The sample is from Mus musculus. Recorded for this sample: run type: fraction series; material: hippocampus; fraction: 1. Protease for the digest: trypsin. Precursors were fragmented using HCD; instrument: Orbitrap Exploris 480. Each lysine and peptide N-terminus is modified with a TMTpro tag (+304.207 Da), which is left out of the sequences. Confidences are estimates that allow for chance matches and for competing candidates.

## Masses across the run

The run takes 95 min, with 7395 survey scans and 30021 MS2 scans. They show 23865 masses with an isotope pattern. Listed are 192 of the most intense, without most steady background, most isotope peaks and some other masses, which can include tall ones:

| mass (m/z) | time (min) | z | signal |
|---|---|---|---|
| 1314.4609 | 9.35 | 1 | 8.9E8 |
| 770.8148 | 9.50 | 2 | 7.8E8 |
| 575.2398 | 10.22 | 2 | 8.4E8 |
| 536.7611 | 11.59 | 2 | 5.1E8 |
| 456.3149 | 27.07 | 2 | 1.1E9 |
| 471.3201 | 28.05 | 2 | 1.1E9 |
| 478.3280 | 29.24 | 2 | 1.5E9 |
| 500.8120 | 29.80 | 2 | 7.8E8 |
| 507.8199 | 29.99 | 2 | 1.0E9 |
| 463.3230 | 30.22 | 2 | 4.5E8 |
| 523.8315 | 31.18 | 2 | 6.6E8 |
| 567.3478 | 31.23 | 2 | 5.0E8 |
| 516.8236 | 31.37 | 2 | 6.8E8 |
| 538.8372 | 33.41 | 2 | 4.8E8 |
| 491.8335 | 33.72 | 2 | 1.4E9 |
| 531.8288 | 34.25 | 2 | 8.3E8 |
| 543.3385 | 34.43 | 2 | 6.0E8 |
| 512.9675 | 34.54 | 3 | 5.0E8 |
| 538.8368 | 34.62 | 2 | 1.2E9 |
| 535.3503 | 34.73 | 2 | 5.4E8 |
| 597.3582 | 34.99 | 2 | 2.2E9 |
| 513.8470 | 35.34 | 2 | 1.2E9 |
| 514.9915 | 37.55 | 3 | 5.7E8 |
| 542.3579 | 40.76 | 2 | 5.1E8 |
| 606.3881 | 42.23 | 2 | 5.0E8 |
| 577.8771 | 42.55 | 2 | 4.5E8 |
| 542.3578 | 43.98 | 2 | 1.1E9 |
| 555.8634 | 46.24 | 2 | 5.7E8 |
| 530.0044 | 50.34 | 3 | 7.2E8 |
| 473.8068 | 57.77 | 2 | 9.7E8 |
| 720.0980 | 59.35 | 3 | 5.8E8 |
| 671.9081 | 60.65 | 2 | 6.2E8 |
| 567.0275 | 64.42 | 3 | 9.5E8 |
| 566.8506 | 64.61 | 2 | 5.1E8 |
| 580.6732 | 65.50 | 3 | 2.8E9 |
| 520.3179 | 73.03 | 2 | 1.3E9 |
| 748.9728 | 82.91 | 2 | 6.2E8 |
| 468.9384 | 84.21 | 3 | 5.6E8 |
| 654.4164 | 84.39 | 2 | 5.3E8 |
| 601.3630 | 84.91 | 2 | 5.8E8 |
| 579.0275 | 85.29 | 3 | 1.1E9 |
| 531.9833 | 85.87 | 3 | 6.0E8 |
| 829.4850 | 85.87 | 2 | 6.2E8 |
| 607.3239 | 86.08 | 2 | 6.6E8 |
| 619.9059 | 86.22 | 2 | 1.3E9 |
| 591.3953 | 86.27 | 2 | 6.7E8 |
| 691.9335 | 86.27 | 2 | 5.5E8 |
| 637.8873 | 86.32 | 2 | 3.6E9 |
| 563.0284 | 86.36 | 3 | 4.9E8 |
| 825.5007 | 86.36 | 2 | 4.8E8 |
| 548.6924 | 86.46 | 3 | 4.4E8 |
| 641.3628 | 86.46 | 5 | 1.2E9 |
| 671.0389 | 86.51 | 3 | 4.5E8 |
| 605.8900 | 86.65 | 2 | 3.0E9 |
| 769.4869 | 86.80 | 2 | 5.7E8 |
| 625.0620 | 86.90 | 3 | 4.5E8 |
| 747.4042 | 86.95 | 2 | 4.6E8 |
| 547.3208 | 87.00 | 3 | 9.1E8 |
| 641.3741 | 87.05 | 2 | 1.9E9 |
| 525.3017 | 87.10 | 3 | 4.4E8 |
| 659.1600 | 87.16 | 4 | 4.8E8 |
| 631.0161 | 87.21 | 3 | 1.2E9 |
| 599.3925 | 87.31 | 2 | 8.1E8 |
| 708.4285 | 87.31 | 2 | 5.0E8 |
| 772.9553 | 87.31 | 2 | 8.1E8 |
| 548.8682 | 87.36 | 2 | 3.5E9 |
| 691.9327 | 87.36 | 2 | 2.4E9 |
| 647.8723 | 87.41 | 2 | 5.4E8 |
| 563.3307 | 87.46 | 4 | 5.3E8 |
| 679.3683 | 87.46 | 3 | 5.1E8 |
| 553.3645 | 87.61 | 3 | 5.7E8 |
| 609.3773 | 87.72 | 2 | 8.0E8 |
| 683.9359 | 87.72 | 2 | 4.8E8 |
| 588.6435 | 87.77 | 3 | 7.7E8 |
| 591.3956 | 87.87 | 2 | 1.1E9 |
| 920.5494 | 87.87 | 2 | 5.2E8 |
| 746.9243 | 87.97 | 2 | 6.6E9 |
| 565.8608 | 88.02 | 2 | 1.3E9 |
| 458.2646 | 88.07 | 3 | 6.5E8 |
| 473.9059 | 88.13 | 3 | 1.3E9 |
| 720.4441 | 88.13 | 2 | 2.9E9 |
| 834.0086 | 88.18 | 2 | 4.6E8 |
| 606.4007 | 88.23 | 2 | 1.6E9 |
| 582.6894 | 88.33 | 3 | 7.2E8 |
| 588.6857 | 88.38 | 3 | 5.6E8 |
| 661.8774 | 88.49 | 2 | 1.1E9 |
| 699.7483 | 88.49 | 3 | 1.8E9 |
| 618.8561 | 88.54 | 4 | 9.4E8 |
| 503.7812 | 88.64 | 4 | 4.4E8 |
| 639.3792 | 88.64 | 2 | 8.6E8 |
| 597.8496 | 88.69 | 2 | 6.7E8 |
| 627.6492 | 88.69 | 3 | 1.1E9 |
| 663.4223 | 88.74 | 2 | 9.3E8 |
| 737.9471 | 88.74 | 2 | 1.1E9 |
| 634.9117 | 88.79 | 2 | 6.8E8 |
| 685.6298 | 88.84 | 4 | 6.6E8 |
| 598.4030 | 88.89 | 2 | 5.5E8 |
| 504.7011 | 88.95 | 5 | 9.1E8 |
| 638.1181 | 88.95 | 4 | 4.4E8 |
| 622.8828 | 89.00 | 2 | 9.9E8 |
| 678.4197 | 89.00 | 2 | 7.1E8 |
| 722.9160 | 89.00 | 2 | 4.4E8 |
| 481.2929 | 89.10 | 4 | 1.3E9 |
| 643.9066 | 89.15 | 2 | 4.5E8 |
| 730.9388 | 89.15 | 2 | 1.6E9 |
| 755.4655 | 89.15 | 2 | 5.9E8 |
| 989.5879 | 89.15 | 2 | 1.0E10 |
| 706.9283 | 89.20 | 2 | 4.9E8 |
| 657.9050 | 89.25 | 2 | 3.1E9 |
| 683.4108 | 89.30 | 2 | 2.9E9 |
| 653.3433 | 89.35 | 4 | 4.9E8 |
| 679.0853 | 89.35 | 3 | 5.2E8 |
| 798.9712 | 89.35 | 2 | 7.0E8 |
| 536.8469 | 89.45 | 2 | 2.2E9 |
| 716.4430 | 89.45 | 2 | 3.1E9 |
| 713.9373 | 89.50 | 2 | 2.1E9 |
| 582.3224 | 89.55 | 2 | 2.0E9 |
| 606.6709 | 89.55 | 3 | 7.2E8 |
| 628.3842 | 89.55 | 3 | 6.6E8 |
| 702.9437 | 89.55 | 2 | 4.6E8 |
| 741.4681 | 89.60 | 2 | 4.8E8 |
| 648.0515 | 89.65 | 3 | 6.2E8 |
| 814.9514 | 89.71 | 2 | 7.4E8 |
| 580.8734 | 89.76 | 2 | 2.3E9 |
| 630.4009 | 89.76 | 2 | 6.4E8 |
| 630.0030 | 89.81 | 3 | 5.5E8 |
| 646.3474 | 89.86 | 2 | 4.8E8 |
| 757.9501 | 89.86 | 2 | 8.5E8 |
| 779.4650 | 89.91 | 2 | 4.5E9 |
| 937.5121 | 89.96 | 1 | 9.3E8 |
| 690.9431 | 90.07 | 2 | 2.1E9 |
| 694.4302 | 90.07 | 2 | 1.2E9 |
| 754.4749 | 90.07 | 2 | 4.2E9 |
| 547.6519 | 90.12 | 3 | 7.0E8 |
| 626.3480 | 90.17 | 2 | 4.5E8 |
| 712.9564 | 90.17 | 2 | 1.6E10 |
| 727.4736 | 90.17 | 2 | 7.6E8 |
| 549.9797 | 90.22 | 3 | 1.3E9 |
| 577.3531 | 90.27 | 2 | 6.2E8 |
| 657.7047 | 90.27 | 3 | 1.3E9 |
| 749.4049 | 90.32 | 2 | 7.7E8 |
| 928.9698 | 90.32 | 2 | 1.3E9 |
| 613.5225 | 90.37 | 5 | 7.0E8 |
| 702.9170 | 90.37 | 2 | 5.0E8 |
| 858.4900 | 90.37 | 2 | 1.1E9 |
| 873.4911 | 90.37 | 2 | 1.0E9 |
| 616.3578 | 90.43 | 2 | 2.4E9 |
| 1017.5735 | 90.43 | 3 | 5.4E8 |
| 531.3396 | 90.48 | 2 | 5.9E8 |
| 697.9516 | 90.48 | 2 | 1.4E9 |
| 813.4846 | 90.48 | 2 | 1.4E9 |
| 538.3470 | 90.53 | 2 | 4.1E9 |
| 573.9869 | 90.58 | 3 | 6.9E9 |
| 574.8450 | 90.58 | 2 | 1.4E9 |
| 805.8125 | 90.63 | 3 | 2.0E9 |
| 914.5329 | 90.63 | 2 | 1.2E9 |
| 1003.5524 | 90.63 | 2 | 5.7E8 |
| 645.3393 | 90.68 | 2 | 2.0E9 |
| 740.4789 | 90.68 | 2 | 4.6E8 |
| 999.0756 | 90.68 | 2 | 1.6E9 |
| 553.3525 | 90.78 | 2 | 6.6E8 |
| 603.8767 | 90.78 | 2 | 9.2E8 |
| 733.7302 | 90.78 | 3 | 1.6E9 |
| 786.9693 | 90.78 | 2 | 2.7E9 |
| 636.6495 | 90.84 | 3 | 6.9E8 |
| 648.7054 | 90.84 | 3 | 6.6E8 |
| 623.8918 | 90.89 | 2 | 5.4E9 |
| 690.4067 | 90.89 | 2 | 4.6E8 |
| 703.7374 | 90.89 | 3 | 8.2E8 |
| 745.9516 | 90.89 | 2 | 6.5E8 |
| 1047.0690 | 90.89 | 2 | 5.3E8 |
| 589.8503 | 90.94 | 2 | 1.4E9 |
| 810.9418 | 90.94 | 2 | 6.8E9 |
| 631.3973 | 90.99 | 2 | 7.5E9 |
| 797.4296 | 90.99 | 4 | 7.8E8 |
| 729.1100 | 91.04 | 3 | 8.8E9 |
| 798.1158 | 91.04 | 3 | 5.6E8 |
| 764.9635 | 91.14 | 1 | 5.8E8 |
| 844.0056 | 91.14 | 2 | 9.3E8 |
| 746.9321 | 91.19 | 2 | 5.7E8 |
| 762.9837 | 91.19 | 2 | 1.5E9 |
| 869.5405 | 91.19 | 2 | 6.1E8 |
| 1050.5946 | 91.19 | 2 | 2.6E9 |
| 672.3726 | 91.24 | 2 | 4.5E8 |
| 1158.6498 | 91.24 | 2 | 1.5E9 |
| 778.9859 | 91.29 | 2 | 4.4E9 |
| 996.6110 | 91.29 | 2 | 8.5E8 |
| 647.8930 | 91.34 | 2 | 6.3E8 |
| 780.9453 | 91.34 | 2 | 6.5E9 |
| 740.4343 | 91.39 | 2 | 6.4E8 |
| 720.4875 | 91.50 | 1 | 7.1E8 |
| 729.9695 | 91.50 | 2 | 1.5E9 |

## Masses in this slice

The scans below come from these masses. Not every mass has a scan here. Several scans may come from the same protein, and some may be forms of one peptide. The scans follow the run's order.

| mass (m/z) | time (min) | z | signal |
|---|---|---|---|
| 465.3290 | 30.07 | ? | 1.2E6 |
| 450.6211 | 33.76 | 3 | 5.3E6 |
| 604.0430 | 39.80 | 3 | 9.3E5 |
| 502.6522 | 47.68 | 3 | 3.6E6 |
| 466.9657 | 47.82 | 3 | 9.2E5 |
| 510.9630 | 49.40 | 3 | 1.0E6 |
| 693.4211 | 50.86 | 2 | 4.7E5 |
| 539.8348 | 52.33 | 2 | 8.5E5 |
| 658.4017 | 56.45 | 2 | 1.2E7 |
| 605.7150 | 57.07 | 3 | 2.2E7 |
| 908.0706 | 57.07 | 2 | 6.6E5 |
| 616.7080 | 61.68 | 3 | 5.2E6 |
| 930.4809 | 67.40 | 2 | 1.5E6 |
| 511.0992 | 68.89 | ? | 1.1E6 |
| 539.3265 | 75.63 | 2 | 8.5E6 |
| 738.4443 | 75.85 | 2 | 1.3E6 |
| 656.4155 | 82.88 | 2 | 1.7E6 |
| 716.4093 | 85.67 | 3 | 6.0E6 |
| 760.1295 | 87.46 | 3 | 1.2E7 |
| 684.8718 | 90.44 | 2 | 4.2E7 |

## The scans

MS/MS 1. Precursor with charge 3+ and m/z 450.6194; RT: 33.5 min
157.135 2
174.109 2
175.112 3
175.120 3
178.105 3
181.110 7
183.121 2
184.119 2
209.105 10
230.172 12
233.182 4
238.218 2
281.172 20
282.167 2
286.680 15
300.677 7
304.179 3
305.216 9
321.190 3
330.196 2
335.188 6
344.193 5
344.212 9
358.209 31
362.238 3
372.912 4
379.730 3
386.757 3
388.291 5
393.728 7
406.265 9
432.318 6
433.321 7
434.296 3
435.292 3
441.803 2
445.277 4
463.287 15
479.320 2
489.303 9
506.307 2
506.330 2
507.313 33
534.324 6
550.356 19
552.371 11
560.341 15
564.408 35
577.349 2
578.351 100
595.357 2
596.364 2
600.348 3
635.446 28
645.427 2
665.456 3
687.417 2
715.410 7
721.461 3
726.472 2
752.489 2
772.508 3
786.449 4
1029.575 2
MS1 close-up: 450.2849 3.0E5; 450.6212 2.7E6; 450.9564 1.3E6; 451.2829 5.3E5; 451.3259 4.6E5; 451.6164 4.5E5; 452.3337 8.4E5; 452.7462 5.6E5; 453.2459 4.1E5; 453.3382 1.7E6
Possible peptides: {"TTAHALK": "probable"}
Peak assignments:
157.135 2 none
174.109 2 none
175.112 3 none
175.120 3 none
178.105 3 none
181.110 7 int. AH-CO
183.121 2 none
184.119 2 none
209.105 10 int. AH
230.172 12 none
233.182 4 none
238.218 2 none
281.172 20 none
282.167 2 none
286.680 15 none
300.677 7 none
304.179 3 none
305.216 9 tag ion
321.190 3 none
330.196 2 none
335.188 6 none
344.193 5 none
344.212 9 none
358.209 31 b4++
362.238 3 none
372.912 4 none
379.730 3 none
386.757 3 y4++
388.291 5 none
393.728 7 b5++
406.265 9 b1
432.318 6 none
433.321 7 none
434.296 3 y1-NH3
435.292 3 none
441.803 2 none
445.277 4 none
463.287 15 none
479.320 2 a2
489.303 9 b2-H2O
506.307 2 none
506.330 2 none
507.313 33 b2
534.324 6 none
550.356 19 a3
552.371 11 none
560.341 15 b3-H2O
564.408 35 y2
577.349 2 none
578.351 100 b3
595.357 2 none
596.364 2 none
600.348 3 none
635.446 28 y3
645.427 2 none
665.456 3 none
687.417 2 a4
715.410 7 b4
721.461 3 none
726.472 2 none
752.489 2 none
772.508 3 y4
786.449 4 b5
1029.575 2 none

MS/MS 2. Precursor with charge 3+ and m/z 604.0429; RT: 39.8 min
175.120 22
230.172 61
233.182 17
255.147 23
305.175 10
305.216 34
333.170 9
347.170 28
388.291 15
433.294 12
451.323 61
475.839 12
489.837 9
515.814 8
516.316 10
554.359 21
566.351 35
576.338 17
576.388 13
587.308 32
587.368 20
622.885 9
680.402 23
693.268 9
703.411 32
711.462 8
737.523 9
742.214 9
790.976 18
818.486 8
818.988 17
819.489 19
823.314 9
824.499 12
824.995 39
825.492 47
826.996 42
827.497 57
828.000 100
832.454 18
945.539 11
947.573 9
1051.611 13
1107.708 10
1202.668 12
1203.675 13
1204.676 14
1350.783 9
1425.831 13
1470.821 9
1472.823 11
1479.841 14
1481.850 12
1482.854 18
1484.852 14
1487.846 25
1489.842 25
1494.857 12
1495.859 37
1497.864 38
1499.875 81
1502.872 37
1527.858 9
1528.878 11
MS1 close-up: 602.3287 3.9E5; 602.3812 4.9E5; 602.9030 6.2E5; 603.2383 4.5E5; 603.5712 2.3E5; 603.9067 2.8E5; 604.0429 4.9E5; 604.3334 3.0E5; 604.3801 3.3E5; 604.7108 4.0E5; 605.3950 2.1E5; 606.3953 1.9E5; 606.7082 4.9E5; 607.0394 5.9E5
Possible peptides: {"KQIEHDK": "confident"}
Peak assignments:
175.120 22 none
230.172 61 none
233.182 17 none
255.147 23 none
305.175 10 none
305.216 34 tag ion
333.170 9 none
347.170 28 none
388.291 15 none
433.294 12 b2++
451.323 61 y1
475.839 12 none
489.837 9 b3++
515.814 8 none
516.316 10 none
554.359 21 b4++
566.351 35 y2
576.338 17 none
576.388 13 none
587.308 32 none
587.368 20 none
622.885 9 b5++
680.402 23 b6++
693.268 9 none
703.411 32 y3
711.462 8 none
737.523 9 b1
742.214 9 none
790.976 18 none
818.486 8 none
818.988 17 none
819.489 19 none
823.314 9 none
824.499 12 none
824.995 39 none
825.492 47 none
826.996 42 none
827.497 57 none
828.000 100 none
832.454 18 y4
945.539 11 y5
947.573 9 none
1051.611 13 none
1107.708 10 b4
1202.668 12 none
1203.675 13 none
1204.676 14 none
1350.783 9 none
1425.831 13 none
1470.821 9 none
1472.823 11 none
1479.841 14 none
1481.850 12 none
1482.854 18 none
1484.852 14 none
1487.846 25 none
1489.842 25 none
1494.857 12 none
1495.859 37 none
1497.864 38 none
1499.875 81 none
1502.872 37 none
1527.858 9 none
1528.878 11 none

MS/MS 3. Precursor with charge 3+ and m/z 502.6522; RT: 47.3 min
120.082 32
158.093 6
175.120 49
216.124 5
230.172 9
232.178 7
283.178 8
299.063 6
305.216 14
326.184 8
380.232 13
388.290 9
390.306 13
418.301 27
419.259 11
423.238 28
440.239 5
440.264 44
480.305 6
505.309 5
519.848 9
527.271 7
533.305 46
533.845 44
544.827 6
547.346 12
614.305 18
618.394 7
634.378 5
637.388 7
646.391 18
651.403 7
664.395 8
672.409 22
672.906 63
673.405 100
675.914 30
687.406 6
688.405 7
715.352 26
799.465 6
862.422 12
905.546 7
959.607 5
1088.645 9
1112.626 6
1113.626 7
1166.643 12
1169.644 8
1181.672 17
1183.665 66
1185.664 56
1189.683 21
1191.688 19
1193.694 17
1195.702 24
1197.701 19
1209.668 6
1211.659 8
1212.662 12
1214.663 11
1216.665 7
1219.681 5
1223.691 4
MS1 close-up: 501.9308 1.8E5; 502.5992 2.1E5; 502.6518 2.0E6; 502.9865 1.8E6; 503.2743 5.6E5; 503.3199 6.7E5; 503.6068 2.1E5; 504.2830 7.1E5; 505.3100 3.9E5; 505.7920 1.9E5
Possible peptides: {"LESKPPAR": "confident"}
Peak assignments:
120.082 32 none
158.093 6 y1-NH3
175.120 49 y1
216.124 5 none
230.172 9 none
232.178 7 none
283.178 8 none
299.063 6 none
305.216 14 tag ion
326.184 8 y3-NH3
380.232 13 none
388.290 9 none
390.306 13 a1
418.301 27 b1
419.259 11 none
423.238 28 y4-NH3
440.239 5 none
440.264 44 y4
480.305 6 y6++
505.309 5 none
519.848 9 none
527.271 7 none
533.305 46 none
533.845 44 b4++
544.827 6 y7++
547.346 12 b2
614.305 18 none
618.394 7 none
634.378 5 b3
637.388 7 none
646.391 18 none
651.403 7 none
664.395 8 none
672.409 22 none
672.906 63 none
673.405 100 none
675.914 30 none
687.406 6 none
688.405 7 none
715.352 26 none
799.465 6 none
862.422 12 none
905.546 7 none
959.607 5 y6
1088.645 9 y7
1112.626 6 none
1113.626 7 none
1166.643 12 none
1169.644 8 none
1181.672 17 none
1183.665 66 none
1185.664 56 none
1189.683 21 none
1191.688 19 none
1193.694 17 none
1195.702 24 none
1197.701 19 none
1209.668 6 none
1211.659 8 none
1212.662 12 none
1214.663 11 none
1216.665 7 none
1219.681 5 none
1223.691 4 none

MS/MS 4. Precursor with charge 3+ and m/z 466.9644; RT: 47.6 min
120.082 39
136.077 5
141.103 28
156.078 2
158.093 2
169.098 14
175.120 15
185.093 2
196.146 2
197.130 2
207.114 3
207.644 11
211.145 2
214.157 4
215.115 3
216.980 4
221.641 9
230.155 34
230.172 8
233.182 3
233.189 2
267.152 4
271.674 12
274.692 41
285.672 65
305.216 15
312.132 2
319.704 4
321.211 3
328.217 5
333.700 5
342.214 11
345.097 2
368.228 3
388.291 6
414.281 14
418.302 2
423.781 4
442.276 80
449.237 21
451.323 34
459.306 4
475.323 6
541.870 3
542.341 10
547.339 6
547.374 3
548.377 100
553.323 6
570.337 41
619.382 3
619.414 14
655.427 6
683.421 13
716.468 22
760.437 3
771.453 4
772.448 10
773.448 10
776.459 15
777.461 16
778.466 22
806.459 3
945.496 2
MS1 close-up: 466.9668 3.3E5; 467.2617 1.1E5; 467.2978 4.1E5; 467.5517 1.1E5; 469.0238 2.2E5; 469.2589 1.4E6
Possible peptides: {"HQLPAPK": "confident"}
Peak assignments:
120.082 39 none
136.077 5 none
141.103 28 int. PA-CO
156.078 2 none
158.093 2 none
169.098 14 int. PA
175.120 15 none
185.093 2 none
196.146 2 none
197.130 2 none
207.114 3 none
207.644 11 none
211.145 2 int. LP
214.157 4 none
215.115 3 none
216.980 4 none
221.641 9 b1++
230.155 34 none
230.172 8 none
233.182 3 none
233.189 2 none
267.152 4 none
271.674 12 none
274.692 41 y2++
285.672 65 b2++
305.216 15 tag ion
312.132 2 none
319.704 4 none
321.211 3 none
328.217 5 none
333.700 5 b3-NH3++
342.214 11 b3++
345.097 2 none
368.228 3 none
388.291 6 none
414.281 14 a1
418.302 2 none
423.781 4 none
442.276 80 b1
449.237 21 none
451.323 34 y1
459.306 4 none
475.323 6 none
541.870 3 none
542.341 10 a2
547.339 6 none
547.374 3 none
548.377 100 y2
553.323 6 none
570.337 41 b2
619.382 3 none
619.414 14 y3
655.427 6 a3
683.421 13 b3
716.468 22 y4
760.437 3 none
771.453 4 none
772.448 10 none
773.448 10 none
776.459 15 none
777.461 16 none
778.466 22 none
806.459 3 none
945.496 2 none

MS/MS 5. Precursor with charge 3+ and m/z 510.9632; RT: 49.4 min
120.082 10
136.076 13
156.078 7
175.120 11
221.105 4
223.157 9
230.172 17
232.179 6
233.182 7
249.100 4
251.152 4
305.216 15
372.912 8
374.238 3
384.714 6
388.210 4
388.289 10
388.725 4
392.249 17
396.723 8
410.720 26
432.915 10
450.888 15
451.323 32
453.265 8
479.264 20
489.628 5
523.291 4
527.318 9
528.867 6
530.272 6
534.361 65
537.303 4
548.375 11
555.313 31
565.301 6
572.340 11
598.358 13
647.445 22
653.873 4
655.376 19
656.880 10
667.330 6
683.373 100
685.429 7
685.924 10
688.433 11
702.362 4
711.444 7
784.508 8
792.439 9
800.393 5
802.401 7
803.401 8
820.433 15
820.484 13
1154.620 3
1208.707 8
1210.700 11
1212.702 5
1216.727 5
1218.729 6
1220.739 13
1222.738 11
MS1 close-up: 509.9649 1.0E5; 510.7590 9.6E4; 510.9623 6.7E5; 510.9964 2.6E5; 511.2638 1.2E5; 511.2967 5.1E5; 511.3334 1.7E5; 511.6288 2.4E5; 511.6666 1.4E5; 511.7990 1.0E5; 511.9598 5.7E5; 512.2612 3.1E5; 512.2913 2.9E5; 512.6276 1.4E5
Possible peptides: {"SYQHIM[+15.9949]K": "confident"}
Peak assignments:
120.082 10 none
136.076 13 imm(Y)
156.078 7 none
175.120 11 none
221.105 4 none
223.157 9 none
230.172 17 none
232.179 6 none
233.182 7 none
249.100 4 none
251.152 4 none
305.216 15 tag ion
372.912 8 none
374.238 3 none
384.714 6 none
388.210 4 none
388.289 10 none
388.725 4 none
392.249 17 b1
396.723 8 none
410.720 26 b4++
432.915 10 none
450.888 15 none
451.323 32 y1
453.265 8 none
479.264 20 none
489.628 5 parent-CH4SO+++
523.291 4 none
527.318 9 a2
528.867 6 none
530.272 6 none
534.361 65 y2-CH4SO
537.303 4 b2-H2O
548.375 11 none
555.313 31 b2
565.301 6 none
572.340 11 none
598.358 13 y2
647.445 22 y3-CH4SO
653.873 4 none
655.376 19 a3
656.880 10 none
667.330 6 none
683.373 100 b3
685.429 7 none
685.924 10 none
688.433 11 none
702.362 4 none
711.444 7 y3
784.508 8 y4-CH4SO
792.439 9 a4
800.393 5 none
802.401 7 none
803.401 8 b4-NH3
820.433 15 b4
820.484 13 none
1154.620 3 none
1208.707 8 none
1210.700 11 none
1212.702 5 none
1216.727 5 none
1218.729 6 none
1220.739 13 none
1222.738 11 none

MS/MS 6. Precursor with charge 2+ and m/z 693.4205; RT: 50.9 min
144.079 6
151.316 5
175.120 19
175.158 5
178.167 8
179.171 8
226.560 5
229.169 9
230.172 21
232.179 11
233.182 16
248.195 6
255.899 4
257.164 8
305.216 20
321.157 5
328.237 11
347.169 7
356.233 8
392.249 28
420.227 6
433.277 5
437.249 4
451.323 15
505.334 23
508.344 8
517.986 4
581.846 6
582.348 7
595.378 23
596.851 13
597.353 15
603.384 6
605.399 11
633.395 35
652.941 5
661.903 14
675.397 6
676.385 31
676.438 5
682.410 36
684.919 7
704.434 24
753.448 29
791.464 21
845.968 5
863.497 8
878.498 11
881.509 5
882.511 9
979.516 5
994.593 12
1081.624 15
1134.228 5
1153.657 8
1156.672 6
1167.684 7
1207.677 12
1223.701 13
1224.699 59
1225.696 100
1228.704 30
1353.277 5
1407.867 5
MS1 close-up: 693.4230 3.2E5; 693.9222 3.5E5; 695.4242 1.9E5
Possible peptides: {"SLQASSGK": "confident"}
Peak assignments:
144.079 6 none
151.316 5 none
175.120 19 none
175.158 5 none
178.167 8 none
179.171 8 none
226.560 5 none
229.169 9 none
230.172 21 none
232.179 11 none
233.182 16 none
248.195 6 none
255.899 4 none
257.164 8 none
305.216 20 tag ion
321.157 5 none
328.237 11 none
347.169 7 none
356.233 8 none
392.249 28 b1
420.227 6 none
433.277 5 none
437.249 4 none
451.323 15 y1
505.334 23 b2
508.344 8 y2
517.986 4 none
581.846 6 none
582.348 7 none
595.378 23 y3
596.851 13 none
597.353 15 none
603.384 6 none
605.399 11 a3
633.395 35 b3
652.941 5 none
661.903 14 none
675.397 6 none
676.385 31 none
676.438 5 a4
682.410 36 y4
684.919 7 none
704.434 24 b4
753.448 29 y5
791.464 21 b5
845.968 5 none
863.497 8 y6-H2O
878.498 11 b6
881.509 5 y6
882.511 9 none
979.516 5 none
994.593 12 y7
1081.624 15 none
1134.228 5 none
1153.657 8 none
1156.672 6 none
1167.684 7 none
1207.677 12 none
1223.701 13 none
1224.699 59 none
1225.696 100 none
1228.704 30 none
1353.277 5 none
1407.867 5 none

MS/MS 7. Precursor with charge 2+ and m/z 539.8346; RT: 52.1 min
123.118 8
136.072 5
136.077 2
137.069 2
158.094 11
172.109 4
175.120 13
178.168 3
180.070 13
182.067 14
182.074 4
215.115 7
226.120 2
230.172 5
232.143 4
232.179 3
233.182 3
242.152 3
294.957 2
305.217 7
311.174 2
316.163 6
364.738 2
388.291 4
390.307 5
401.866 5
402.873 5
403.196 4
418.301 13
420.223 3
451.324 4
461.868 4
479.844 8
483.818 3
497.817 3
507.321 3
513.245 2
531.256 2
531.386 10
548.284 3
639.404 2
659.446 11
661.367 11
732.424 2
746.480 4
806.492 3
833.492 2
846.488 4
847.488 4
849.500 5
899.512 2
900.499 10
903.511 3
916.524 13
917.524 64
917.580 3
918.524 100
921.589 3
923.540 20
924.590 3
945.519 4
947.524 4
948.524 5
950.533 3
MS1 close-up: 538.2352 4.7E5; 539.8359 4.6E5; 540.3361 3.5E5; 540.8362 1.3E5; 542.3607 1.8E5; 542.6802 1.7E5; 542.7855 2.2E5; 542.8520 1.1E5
Possible peptides: {"LLQSSAR": "confident"}
Peak assignments:
123.118 8 none
136.072 5 none
136.077 2 none
137.069 2 none
158.094 11 y1-NH3
172.109 4 none
175.120 13 y1
178.168 3 none
180.070 13 none
182.067 14 none
182.074 4 none
215.115 7 none
226.120 2 none
230.172 5 none
232.143 4 none
232.179 3 none
233.182 3 none
242.152 3 none
294.957 2 none
305.217 7 tag ion
311.174 2 none
316.163 6 y3-NH3
364.738 2 none
388.291 4 none
390.307 5 a1
401.866 5 none
402.873 5 none
403.196 4 y4-NH3
418.301 13 b1
420.223 3 y4
451.324 4 none
461.868 4 none
479.844 8 none
483.818 3 none
497.817 3 none
507.321 3 none
513.245 2 none
531.256 2 y5-NH3
531.386 10 b2
548.284 3 y5
639.404 2 none
659.446 11 b3
661.367 11 y6
732.424 2 none
746.480 4 b4
806.492 3 none
833.492 2 none
846.488 4 none
847.488 4 none
849.500 5 none
899.512 2 none
900.499 10 none
903.511 3 none
916.524 13 none
917.524 64 none
917.580 3 none
918.524 100 none
921.589 3 none
923.540 20 none
924.590 3 none
945.519 4 none
947.524 4 none
948.524 5 none
950.533 3 none

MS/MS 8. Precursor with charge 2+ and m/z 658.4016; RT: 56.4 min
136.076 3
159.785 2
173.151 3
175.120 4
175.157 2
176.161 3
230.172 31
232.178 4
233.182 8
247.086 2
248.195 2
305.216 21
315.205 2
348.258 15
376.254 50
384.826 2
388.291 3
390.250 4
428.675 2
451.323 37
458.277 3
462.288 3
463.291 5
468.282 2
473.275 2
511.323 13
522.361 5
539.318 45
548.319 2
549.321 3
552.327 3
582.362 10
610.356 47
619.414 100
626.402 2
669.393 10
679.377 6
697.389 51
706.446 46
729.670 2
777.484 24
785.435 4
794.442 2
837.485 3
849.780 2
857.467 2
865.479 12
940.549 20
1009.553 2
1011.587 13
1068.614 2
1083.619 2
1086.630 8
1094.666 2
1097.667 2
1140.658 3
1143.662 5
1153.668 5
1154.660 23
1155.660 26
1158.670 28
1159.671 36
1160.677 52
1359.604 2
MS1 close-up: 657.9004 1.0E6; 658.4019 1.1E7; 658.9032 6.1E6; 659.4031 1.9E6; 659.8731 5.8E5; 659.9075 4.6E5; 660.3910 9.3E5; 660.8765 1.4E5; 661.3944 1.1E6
Possible peptides: {"AYASPAK": "confident"}
Peak assignments:
136.076 3 imm(Y)
159.785 2 none
173.151 3 none
175.120 4 none
175.157 2 none
176.161 3 none
230.172 31 none
232.178 4 none
233.182 8 none
247.086 2 none
248.195 2 none
305.216 21 tag ion
315.205 2 none
348.258 15 a1
376.254 50 b1
384.826 2 none
388.291 3 none
390.250 4 none
428.675 2 none
451.323 37 y1
458.277 3 none
462.288 3 none
463.291 5 none
468.282 2 none
473.275 2 none
511.323 13 a2
522.361 5 y2
539.318 45 b2
548.319 2 none
549.321 3 none
552.327 3 none
582.362 10 a3
610.356 47 b3
619.414 100 y3
626.402 2 none
669.393 10 a4
679.377 6 b4-H2O
697.389 51 b4
706.446 46 y4
729.670 2 none
777.484 24 y5
785.435 4 none
794.442 2 b5
837.485 3 a6
849.780 2 none
857.467 2 none
865.479 12 b6
940.549 20 y6
1009.553 2 none
1011.587 13 none
1068.614 2 none
1083.619 2 none
1086.630 8 none
1094.666 2 none
1097.667 2 none
1140.658 3 none
1143.662 5 none
1153.668 5 none
1154.660 23 none
1155.660 26 none
1158.670 28 none
1159.671 36 none
1160.677 52 none
1359.604 2 none

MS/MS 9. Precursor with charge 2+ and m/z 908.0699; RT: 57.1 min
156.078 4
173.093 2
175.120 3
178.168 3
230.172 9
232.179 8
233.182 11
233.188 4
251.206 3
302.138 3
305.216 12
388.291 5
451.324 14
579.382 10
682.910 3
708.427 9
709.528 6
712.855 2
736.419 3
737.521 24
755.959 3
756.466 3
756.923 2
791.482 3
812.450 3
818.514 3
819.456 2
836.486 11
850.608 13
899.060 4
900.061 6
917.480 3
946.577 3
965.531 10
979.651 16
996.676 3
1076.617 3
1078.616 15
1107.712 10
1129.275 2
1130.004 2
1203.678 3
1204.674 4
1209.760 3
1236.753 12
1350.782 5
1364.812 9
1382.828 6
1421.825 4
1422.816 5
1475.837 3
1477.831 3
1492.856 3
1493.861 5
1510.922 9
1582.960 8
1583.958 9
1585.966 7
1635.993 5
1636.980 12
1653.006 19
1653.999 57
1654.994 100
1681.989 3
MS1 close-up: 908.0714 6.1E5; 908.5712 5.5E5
Possible peptides: {"KLEQEQK": "confident"}
Peak assignments:
156.078 4 none
173.093 2 none
175.120 3 none
178.168 3 none
230.172 9 none
232.179 8 none
233.182 11 none
233.188 4 none
251.206 3 none
302.138 3 none
305.216 12 tag ion
388.291 5 none
451.324 14 y1
579.382 10 y2
682.910 3 b6++
708.427 9 y3
709.528 6 a1
712.855 2 none
736.419 3 none
737.521 24 b1
755.959 3 none
756.466 3 none
756.923 2 none
791.482 3 none
812.450 3 none
818.514 3 none
819.456 2 y4-NH3
836.486 11 y4
850.608 13 b2
899.060 4 parent-H2O++
900.061 6 none
917.480 3 none
946.577 3 none
965.531 10 y5
979.651 16 b3
996.676 3 none
1076.617 3 none
1078.616 15 y6
1107.712 10 b4
1129.275 2 none
1130.004 2 none
1203.678 3 none
1204.674 4 none
1209.760 3 none
1236.753 12 b5
1350.782 5 none
1364.812 9 b6
1382.828 6 none
1421.825 4 none
1422.816 5 none
1475.837 3 none
1477.831 3 none
1492.856 3 none
1493.861 5 none
1510.922 9 none
1582.960 8 none
1583.958 9 none
1585.966 7 none
1635.993 5 none
1636.980 12 none
1653.006 19 none
1653.999 57 none
1654.994 100 none
1681.989 3 none

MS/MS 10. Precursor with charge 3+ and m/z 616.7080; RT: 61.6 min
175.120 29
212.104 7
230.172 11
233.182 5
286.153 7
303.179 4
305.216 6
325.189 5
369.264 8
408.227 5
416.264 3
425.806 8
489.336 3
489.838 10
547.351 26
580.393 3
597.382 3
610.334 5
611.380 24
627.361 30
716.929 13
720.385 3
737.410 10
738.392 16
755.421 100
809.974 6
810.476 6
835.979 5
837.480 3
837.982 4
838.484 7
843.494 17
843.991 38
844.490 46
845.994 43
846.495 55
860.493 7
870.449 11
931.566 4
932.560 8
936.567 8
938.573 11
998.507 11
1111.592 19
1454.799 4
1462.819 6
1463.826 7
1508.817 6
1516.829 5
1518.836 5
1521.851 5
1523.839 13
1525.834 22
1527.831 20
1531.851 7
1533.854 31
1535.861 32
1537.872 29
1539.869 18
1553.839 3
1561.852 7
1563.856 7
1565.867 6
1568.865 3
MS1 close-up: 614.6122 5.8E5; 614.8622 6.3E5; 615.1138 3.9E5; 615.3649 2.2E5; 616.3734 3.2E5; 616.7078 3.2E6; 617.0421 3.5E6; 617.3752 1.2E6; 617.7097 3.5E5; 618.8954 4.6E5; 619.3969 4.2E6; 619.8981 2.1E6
Possible peptides: {"KLQDQPNIQR": "confident"}
Peak assignments:
175.120 29 y1
212.104 7 none
230.172 11 none
233.182 5 none
286.153 7 y2-NH3
303.179 4 y2
305.216 6 tag ion
325.189 5 int. PNI
369.264 8 b1++
408.227 5 none
416.264 3 y3
425.806 8 b2++
489.336 3 none
489.838 10 b3++
547.351 26 b4++
580.393 3 none
597.382 3 none
610.334 5 y5-NH3
611.380 24 b5++
627.361 30 y5
716.929 13 b7++
720.385 3 none
737.410 10 none
738.392 16 y6-NH3
755.421 100 y6
809.974 6 none
810.476 6 none
835.979 5 none
837.480 3 none
837.982 4 none
838.484 7 none
843.494 17 none
843.991 38 none
844.490 46 none
845.994 43 none
846.495 55 none
860.493 7 none
870.449 11 y7
931.566 4 none
932.560 8 none
936.567 8 none
938.573 11 none
998.507 11 y8
1111.592 19 y9
1454.799 4 none
1462.819 6 none
1463.826 7 none
1508.817 6 none
1516.829 5 none
1518.836 5 none
1521.851 5 none
1523.839 13 none
1525.834 22 none
1527.831 20 none
1531.851 7 none
1533.854 31 none
1535.861 32 none
1537.872 29 none
1539.869 18 none
1553.839 3 none
1561.852 7 none
1563.856 7 none
1565.867 6 none
1568.865 3 none

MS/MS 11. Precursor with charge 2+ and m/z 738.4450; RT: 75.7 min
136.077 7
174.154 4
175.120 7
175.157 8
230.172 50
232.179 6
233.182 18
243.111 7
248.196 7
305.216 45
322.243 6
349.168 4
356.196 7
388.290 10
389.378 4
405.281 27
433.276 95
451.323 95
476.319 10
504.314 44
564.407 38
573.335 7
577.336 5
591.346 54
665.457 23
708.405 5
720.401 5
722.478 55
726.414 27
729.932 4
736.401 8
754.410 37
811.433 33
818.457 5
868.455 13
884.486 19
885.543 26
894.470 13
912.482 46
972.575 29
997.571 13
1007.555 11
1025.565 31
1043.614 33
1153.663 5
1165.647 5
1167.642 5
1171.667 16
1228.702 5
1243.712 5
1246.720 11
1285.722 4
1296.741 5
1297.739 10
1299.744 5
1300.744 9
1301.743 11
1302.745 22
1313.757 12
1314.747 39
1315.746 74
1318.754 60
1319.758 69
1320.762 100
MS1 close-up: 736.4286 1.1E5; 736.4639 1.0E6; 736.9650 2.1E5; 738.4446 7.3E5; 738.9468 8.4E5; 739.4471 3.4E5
Possible peptides: {"QASYGTIK": "confident"}
Peak assignments:
136.077 7 imm(Y)
174.154 4 none
175.120 7 none
175.157 8 none
230.172 50 none
232.179 6 none
233.182 18 none
243.111 7 none
248.196 7 none
305.216 45 tag ion
322.243 6 none
349.168 4 none
356.196 7 none
388.290 10 none
389.378 4 none
405.281 27 a1
433.276 95 b1
451.323 95 y1
476.319 10 a2
504.314 44 b2
564.407 38 y2
573.335 7 b3-H2O
577.336 5 none
591.346 54 b3
665.457 23 y3
708.405 5 none
720.401 5 none
722.478 55 y4
726.414 27 a4
729.932 4 parent-NH3++
736.401 8 b4-H2O
754.410 37 b4
811.433 33 b5
818.457 5 none
868.455 13 none
884.486 19 a6
885.543 26 y5
894.470 13 b6-H2O
912.482 46 b6
972.575 29 y6
997.571 13 a7
1007.555 11 b7-H2O
1025.565 31 b7
1043.614 33 y7
1153.663 5 none
1165.647 5 none
1167.642 5 none
1171.667 16 none
1228.702 5 none
1243.712 5 none
1246.720 11 none
1285.722 4 none
1296.741 5 none
1297.739 10 none
1299.744 5 none
1300.744 9 none
1301.743 11 none
1302.745 22 none
1313.757 12 none
1314.747 39 none
1315.746 74 none
1318.754 60 none
1319.758 69 none
1320.762 100 none

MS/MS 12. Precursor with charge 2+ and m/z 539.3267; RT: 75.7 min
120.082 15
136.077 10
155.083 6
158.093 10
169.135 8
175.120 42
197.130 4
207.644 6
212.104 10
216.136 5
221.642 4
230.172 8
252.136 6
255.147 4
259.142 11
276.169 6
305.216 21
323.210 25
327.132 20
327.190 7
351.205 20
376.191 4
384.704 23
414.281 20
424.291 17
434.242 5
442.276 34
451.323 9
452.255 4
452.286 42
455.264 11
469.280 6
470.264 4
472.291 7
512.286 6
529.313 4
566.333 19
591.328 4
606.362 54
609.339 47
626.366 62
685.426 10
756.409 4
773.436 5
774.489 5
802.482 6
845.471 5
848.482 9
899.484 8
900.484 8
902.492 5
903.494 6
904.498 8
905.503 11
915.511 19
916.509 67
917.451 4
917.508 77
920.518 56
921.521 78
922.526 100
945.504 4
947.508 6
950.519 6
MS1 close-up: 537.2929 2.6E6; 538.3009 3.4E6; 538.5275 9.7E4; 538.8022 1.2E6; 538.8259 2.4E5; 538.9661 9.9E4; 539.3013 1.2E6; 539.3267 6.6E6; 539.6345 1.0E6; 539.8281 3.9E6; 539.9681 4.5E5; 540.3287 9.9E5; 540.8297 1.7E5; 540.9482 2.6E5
Possible peptides: {"FPGPVTR": "probable"}
Peak assignments:
120.082 15 imm(F)
136.077 10 none
155.083 6 none
158.093 10 y1-NH3
169.135 8 none
175.120 42 y1
197.130 4 none
207.644 6 none
212.104 10 none
216.136 5 none
221.642 4 none
230.172 8 none
252.136 6 int. PGP
255.147 4 none
259.142 11 y2-NH3
276.169 6 y2
305.216 21 tag ion
323.210 25 none
327.132 20 none
327.190 7 none
351.205 20 int. PGPV
376.191 4 none
384.704 23 none
414.281 20 none
424.291 17 a1
434.242 5 none
442.276 34 none
451.323 9 none
452.255 4 int. PGPVT
452.286 42 b1
455.264 11 y4-NH3
469.280 6 none
470.264 4 none
472.291 7 y4
512.286 6 y5-NH3
529.313 4 y5
566.333 19 none
591.328 4 none
606.362 54 b3
609.339 47 y6-NH3
626.366 62 y6
685.426 10 none
756.409 4 none
773.436 5 none
774.489 5 a5
802.482 6 b5
845.471 5 none
848.482 9 none
899.484 8 none
900.484 8 none
902.492 5 none
903.494 6 none
904.498 8 none
905.503 11 none
915.511 19 none
916.509 67 none
917.451 4 none
917.508 77 none
920.518 56 none
921.521 78 none
922.526 100 none
945.504 4 none
947.508 6 none
950.519 6 none

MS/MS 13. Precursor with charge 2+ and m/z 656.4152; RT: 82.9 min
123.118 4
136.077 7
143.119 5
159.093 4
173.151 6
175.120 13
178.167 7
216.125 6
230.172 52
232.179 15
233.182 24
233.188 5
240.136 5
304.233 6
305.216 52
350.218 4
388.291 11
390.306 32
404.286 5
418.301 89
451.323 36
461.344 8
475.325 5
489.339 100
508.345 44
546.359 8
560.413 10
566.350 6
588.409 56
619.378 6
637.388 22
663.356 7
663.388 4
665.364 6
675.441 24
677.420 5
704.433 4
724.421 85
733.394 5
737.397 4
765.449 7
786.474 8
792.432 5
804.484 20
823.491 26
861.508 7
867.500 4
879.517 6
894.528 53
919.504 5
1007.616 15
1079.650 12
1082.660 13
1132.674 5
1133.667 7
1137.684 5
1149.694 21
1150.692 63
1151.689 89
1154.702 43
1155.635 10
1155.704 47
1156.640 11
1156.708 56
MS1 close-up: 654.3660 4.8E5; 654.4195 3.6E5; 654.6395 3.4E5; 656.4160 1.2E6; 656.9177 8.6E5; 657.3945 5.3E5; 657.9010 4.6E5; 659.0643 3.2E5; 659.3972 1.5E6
Possible peptides: {"LAVSEGK": "confident"}
Peak assignments:
123.118 4 none
136.077 7 none
143.119 5 none
159.093 4 none
173.151 6 none
175.120 13 none
178.167 7 none
216.125 6 none
230.172 52 none
232.179 15 none
233.182 24 none
233.188 5 none
240.136 5 none
304.233 6 none
305.216 52 tag ion
350.218 4 none
388.291 11 none
390.306 32 a1
404.286 5 none
418.301 89 b1
451.323 36 y1
461.344 8 a2
475.325 5 none
489.339 100 b2
508.345 44 y2
546.359 8 none
560.413 10 a3
566.350 6 none
588.409 56 b3
619.378 6 y3-H2O
637.388 22 y3
663.356 7 none
663.388 4 none
665.364 6 none
675.441 24 b4
677.420 5 none
704.433 4 none
724.421 85 y4
733.394 5 none
737.397 4 none
765.449 7 none
786.474 8 b5-H2O
792.432 5 none
804.484 20 b5
823.491 26 y5
861.508 7 b6
867.500 4 none
879.517 6 none
894.528 53 y6
919.504 5 none
1007.616 15 none
1079.650 12 none
1082.660 13 none
1132.674 5 none
1133.667 7 none
1137.684 5 none
1149.694 21 none
1150.692 63 none
1151.689 89 none
1154.702 43 none
1155.635 10 none
1155.704 47 none
1156.640 11 none
1156.708 56 none

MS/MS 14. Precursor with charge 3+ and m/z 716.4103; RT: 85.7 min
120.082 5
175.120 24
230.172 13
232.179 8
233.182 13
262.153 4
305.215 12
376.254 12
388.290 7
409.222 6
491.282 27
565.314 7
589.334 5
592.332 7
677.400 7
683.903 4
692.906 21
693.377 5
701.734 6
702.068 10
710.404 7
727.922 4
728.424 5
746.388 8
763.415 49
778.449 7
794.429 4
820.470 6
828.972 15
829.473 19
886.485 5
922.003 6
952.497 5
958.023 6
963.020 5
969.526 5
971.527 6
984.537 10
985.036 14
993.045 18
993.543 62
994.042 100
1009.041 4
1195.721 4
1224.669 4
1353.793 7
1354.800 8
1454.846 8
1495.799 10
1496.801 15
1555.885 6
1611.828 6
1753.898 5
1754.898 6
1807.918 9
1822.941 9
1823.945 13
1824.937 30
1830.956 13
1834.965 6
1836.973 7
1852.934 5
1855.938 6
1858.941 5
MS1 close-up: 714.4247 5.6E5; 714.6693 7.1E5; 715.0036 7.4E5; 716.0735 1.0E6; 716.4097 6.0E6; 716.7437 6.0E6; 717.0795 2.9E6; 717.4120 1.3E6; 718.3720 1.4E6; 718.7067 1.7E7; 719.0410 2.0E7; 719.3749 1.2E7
Possible peptides: {"ADTTTGTKPTGVFSR": "confident"}
Peak assignments:
120.082 5 imm(F)
175.120 24 y1
230.172 13 none
232.179 8 none
233.182 13 none
262.153 4 y2
305.215 12 tag ion
376.254 12 b1
388.290 7 none
409.222 6 y3
491.282 27 b2
565.314 7 y5
589.334 5 none
592.332 7 b3
677.400 7 y10++
683.903 4 b8-H2O++
692.906 21 b8++
693.377 5 b4
701.734 6 none
702.068 10 none
710.404 7 parent-H2O+++
727.922 4 y11++
728.424 5 y11++ isotope
746.388 8 y7-NH3
763.415 49 y7
778.449 7 y12++
794.429 4 b5
820.470 6 b11++
828.972 15 y13++
829.473 19 y13++ isotope
886.485 5 y14++
922.003 6 none
952.497 5 b7
958.023 6 none
963.020 5 none
969.526 5 none
971.527 6 none
984.537 10 none
985.036 14 none
993.045 18 none
993.543 62 none
994.042 100 none
1009.041 4 none
1195.721 4 y8
1224.669 4 none
1353.793 7 y10
1354.800 8 y10 isotope
1454.846 8 y11
1495.799 10 none
1496.801 15 none
1555.885 6 y12
1611.828 6 none
1753.898 5 none
1754.898 6 none
1807.918 9 none
1822.941 9 none
1823.945 13 none
1824.937 30 none
1830.956 13 none
1834.965 6 none
1836.973 7 none
1852.934 5 none
1855.938 6 none
1858.941 5 none

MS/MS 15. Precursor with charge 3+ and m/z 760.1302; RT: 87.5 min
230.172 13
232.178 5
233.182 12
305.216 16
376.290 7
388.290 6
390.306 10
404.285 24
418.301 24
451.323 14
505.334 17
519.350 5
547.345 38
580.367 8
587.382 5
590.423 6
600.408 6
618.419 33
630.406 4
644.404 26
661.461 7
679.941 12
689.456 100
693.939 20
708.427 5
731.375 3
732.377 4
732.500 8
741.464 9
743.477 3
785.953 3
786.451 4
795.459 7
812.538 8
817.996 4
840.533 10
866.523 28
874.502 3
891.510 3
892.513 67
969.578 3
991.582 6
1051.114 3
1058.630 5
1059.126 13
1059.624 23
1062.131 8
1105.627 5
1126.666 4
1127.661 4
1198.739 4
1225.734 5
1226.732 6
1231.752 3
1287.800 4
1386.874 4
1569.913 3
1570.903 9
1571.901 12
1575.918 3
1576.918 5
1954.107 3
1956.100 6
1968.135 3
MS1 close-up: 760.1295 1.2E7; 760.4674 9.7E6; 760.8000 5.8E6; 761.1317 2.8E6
Possible peptides: {"IEPPKNVPSQEK": "confident"}
Peak assignments:
230.172 13 none
232.178 5 none
233.182 12 none
305.216 16 tag ion
376.290 7 none
388.290 6 none
390.306 10 a1
404.285 24 none
418.301 24 b1
451.323 14 y1
505.334 17 none
519.350 5 a2
547.345 38 b2
580.367 8 y2
587.382 5 b5++
590.423 6 none
600.408 6 none
618.419 33 none
630.406 4 none
644.404 26 b3
661.461 7 none
679.941 12 none
689.456 100 none
693.939 20 b7++
708.427 5 y3
731.375 3 none
732.377 4 none
732.500 8 none
741.464 9 int. PPKN
743.477 3 int. PKNV
785.953 3 none
786.451 4 none
795.459 7 y4
812.538 8 none
817.996 4 y9++
840.533 10 int. PPKNV
866.523 28 y10++
874.502 3 y5-H2O
891.510 3 none
892.513 67 y5
969.578 3 none
991.582 6 y6
1051.114 3 none
1058.630 5 none
1059.126 13 none
1059.624 23 none
1062.131 8 none
1105.627 5 y7
1126.666 4 none
1127.661 4 none
1198.739 4 none
1225.734 5 none
1226.732 6 none
1231.752 3 none
1287.800 4 b6
1386.874 4 b7
1569.913 3 none
1570.903 9 none
1571.901 12 none
1575.918 3 none
1576.918 5 none
1954.107 3 none
1956.100 6 none
1968.135 3 none

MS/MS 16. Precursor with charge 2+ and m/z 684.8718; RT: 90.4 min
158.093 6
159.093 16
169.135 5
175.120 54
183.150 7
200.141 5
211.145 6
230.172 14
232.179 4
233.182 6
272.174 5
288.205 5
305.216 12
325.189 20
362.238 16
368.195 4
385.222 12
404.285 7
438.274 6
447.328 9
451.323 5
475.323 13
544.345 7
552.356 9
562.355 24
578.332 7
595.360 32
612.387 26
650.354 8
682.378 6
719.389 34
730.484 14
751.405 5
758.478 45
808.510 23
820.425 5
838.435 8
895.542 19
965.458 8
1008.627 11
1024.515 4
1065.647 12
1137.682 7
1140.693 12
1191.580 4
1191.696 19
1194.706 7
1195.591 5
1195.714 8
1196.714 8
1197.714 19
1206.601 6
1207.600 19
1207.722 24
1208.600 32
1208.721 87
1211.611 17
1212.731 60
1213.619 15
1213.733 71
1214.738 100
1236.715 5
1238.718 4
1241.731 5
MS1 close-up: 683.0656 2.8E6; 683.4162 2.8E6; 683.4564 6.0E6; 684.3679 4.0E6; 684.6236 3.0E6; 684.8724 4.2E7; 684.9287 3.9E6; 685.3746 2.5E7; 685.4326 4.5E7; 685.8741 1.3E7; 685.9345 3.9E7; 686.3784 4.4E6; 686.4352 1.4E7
Possible peptides: {"VMDTSWVAR": "probable"}
Peak assignments:
158.093 6 y1-NH3
159.093 16 imm(W)
169.135 5 none
175.120 54 y1
183.150 7 none
200.141 5 none
211.145 6 none
230.172 14 none
232.179 4 none
233.182 6 none
272.174 5 none
288.205 5 none
305.216 12 tag ion
325.189 20 none
362.238 16 none
368.195 4 none
385.222 12 none
404.285 7 b1
438.274 6 none
447.328 9 none
451.323 5 none
475.323 13 none
544.345 7 none
552.356 9 none
562.355 24 none
578.332 7 none
595.360 32 none
612.387 26 none
650.354 8 b3
682.378 6 none
719.389 34 y6
730.484 14 none
751.405 5 b4
758.478 45 none
808.510 23 none
820.425 5 b5-H2O
838.435 8 b5
895.542 19 none
965.458 8 y8
1008.627 11 none
1024.515 4 b6
1065.647 12 none
1137.682 7 none
1140.693 12 none
1191.580 4 none
1191.696 19 none
1194.706 7 none
1195.591 5 none
1195.714 8 none
1196.714 8 none
1197.714 19 none
1206.601 6 none
1207.600 19 none
1207.722 24 none
1208.600 32 none
1208.721 87 none
1211.611 17 none
1212.731 60 none
1213.619 15 none
1213.733 71 none
1214.738 100 none
1236.715 5 none
1238.718 4 none
1241.731 5 none

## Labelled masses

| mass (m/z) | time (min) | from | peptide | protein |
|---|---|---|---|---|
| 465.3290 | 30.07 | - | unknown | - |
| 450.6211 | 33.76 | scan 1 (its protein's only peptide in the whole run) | TTAHALK | Larp6 (rests on one peptide) |
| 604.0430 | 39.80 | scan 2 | KQIEHDK | Rap1 GTPase-GDP dissociation stimulator 1 (Q8BKH0) |
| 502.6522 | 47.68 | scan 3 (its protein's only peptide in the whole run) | LESKPPAR | Dhx30 (rests on one peptide) |
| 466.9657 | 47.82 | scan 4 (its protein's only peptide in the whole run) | HQLPAPK | Jak2 (rests on one peptide) |
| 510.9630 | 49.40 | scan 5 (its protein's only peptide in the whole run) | SYQHIM[+15.9949]K | Rab15 (rests on one peptide) |
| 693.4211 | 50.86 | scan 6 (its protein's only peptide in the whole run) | SLQASSGK | Syne2 (rests on one peptide) |
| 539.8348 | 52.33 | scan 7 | LLQSSAR | Rptor |
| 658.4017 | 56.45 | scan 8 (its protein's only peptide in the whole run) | AYASPAK | Gatd1 (rests on one peptide) |
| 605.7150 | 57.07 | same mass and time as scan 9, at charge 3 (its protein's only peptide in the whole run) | KLEQEQK | Mrtfb (rests on one peptide) |
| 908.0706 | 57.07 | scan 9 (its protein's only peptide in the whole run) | KLEQEQK | Mrtfb (rests on one peptide) |
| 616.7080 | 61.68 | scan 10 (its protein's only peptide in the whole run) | KLQDQPNIQR | Pzp (rests on one peptide) |
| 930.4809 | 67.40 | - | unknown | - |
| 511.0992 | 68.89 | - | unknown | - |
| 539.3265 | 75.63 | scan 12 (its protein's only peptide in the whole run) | FPGPVTR | Irgq (rests on one peptide) |
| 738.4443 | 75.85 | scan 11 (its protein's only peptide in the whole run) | QASYGTIK | Slc25a30 (or a close relative) (rests on one peptide) |
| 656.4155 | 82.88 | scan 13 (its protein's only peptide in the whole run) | LAVSEGK | Itgb1bp1 (rests on one peptide) |
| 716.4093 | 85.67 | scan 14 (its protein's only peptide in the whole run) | ADTTTGTKPTGVFSR | Uncharacterized protein C19orf47 homolog (Q8R3Y5) (rests on one peptide) |
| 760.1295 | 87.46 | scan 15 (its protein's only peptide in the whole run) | IEPPKNVPSQEK | Slc4a10 (or a close relative) (rests on one peptide) |
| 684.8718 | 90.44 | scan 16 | VMDTSWVAR | Arhgap44 |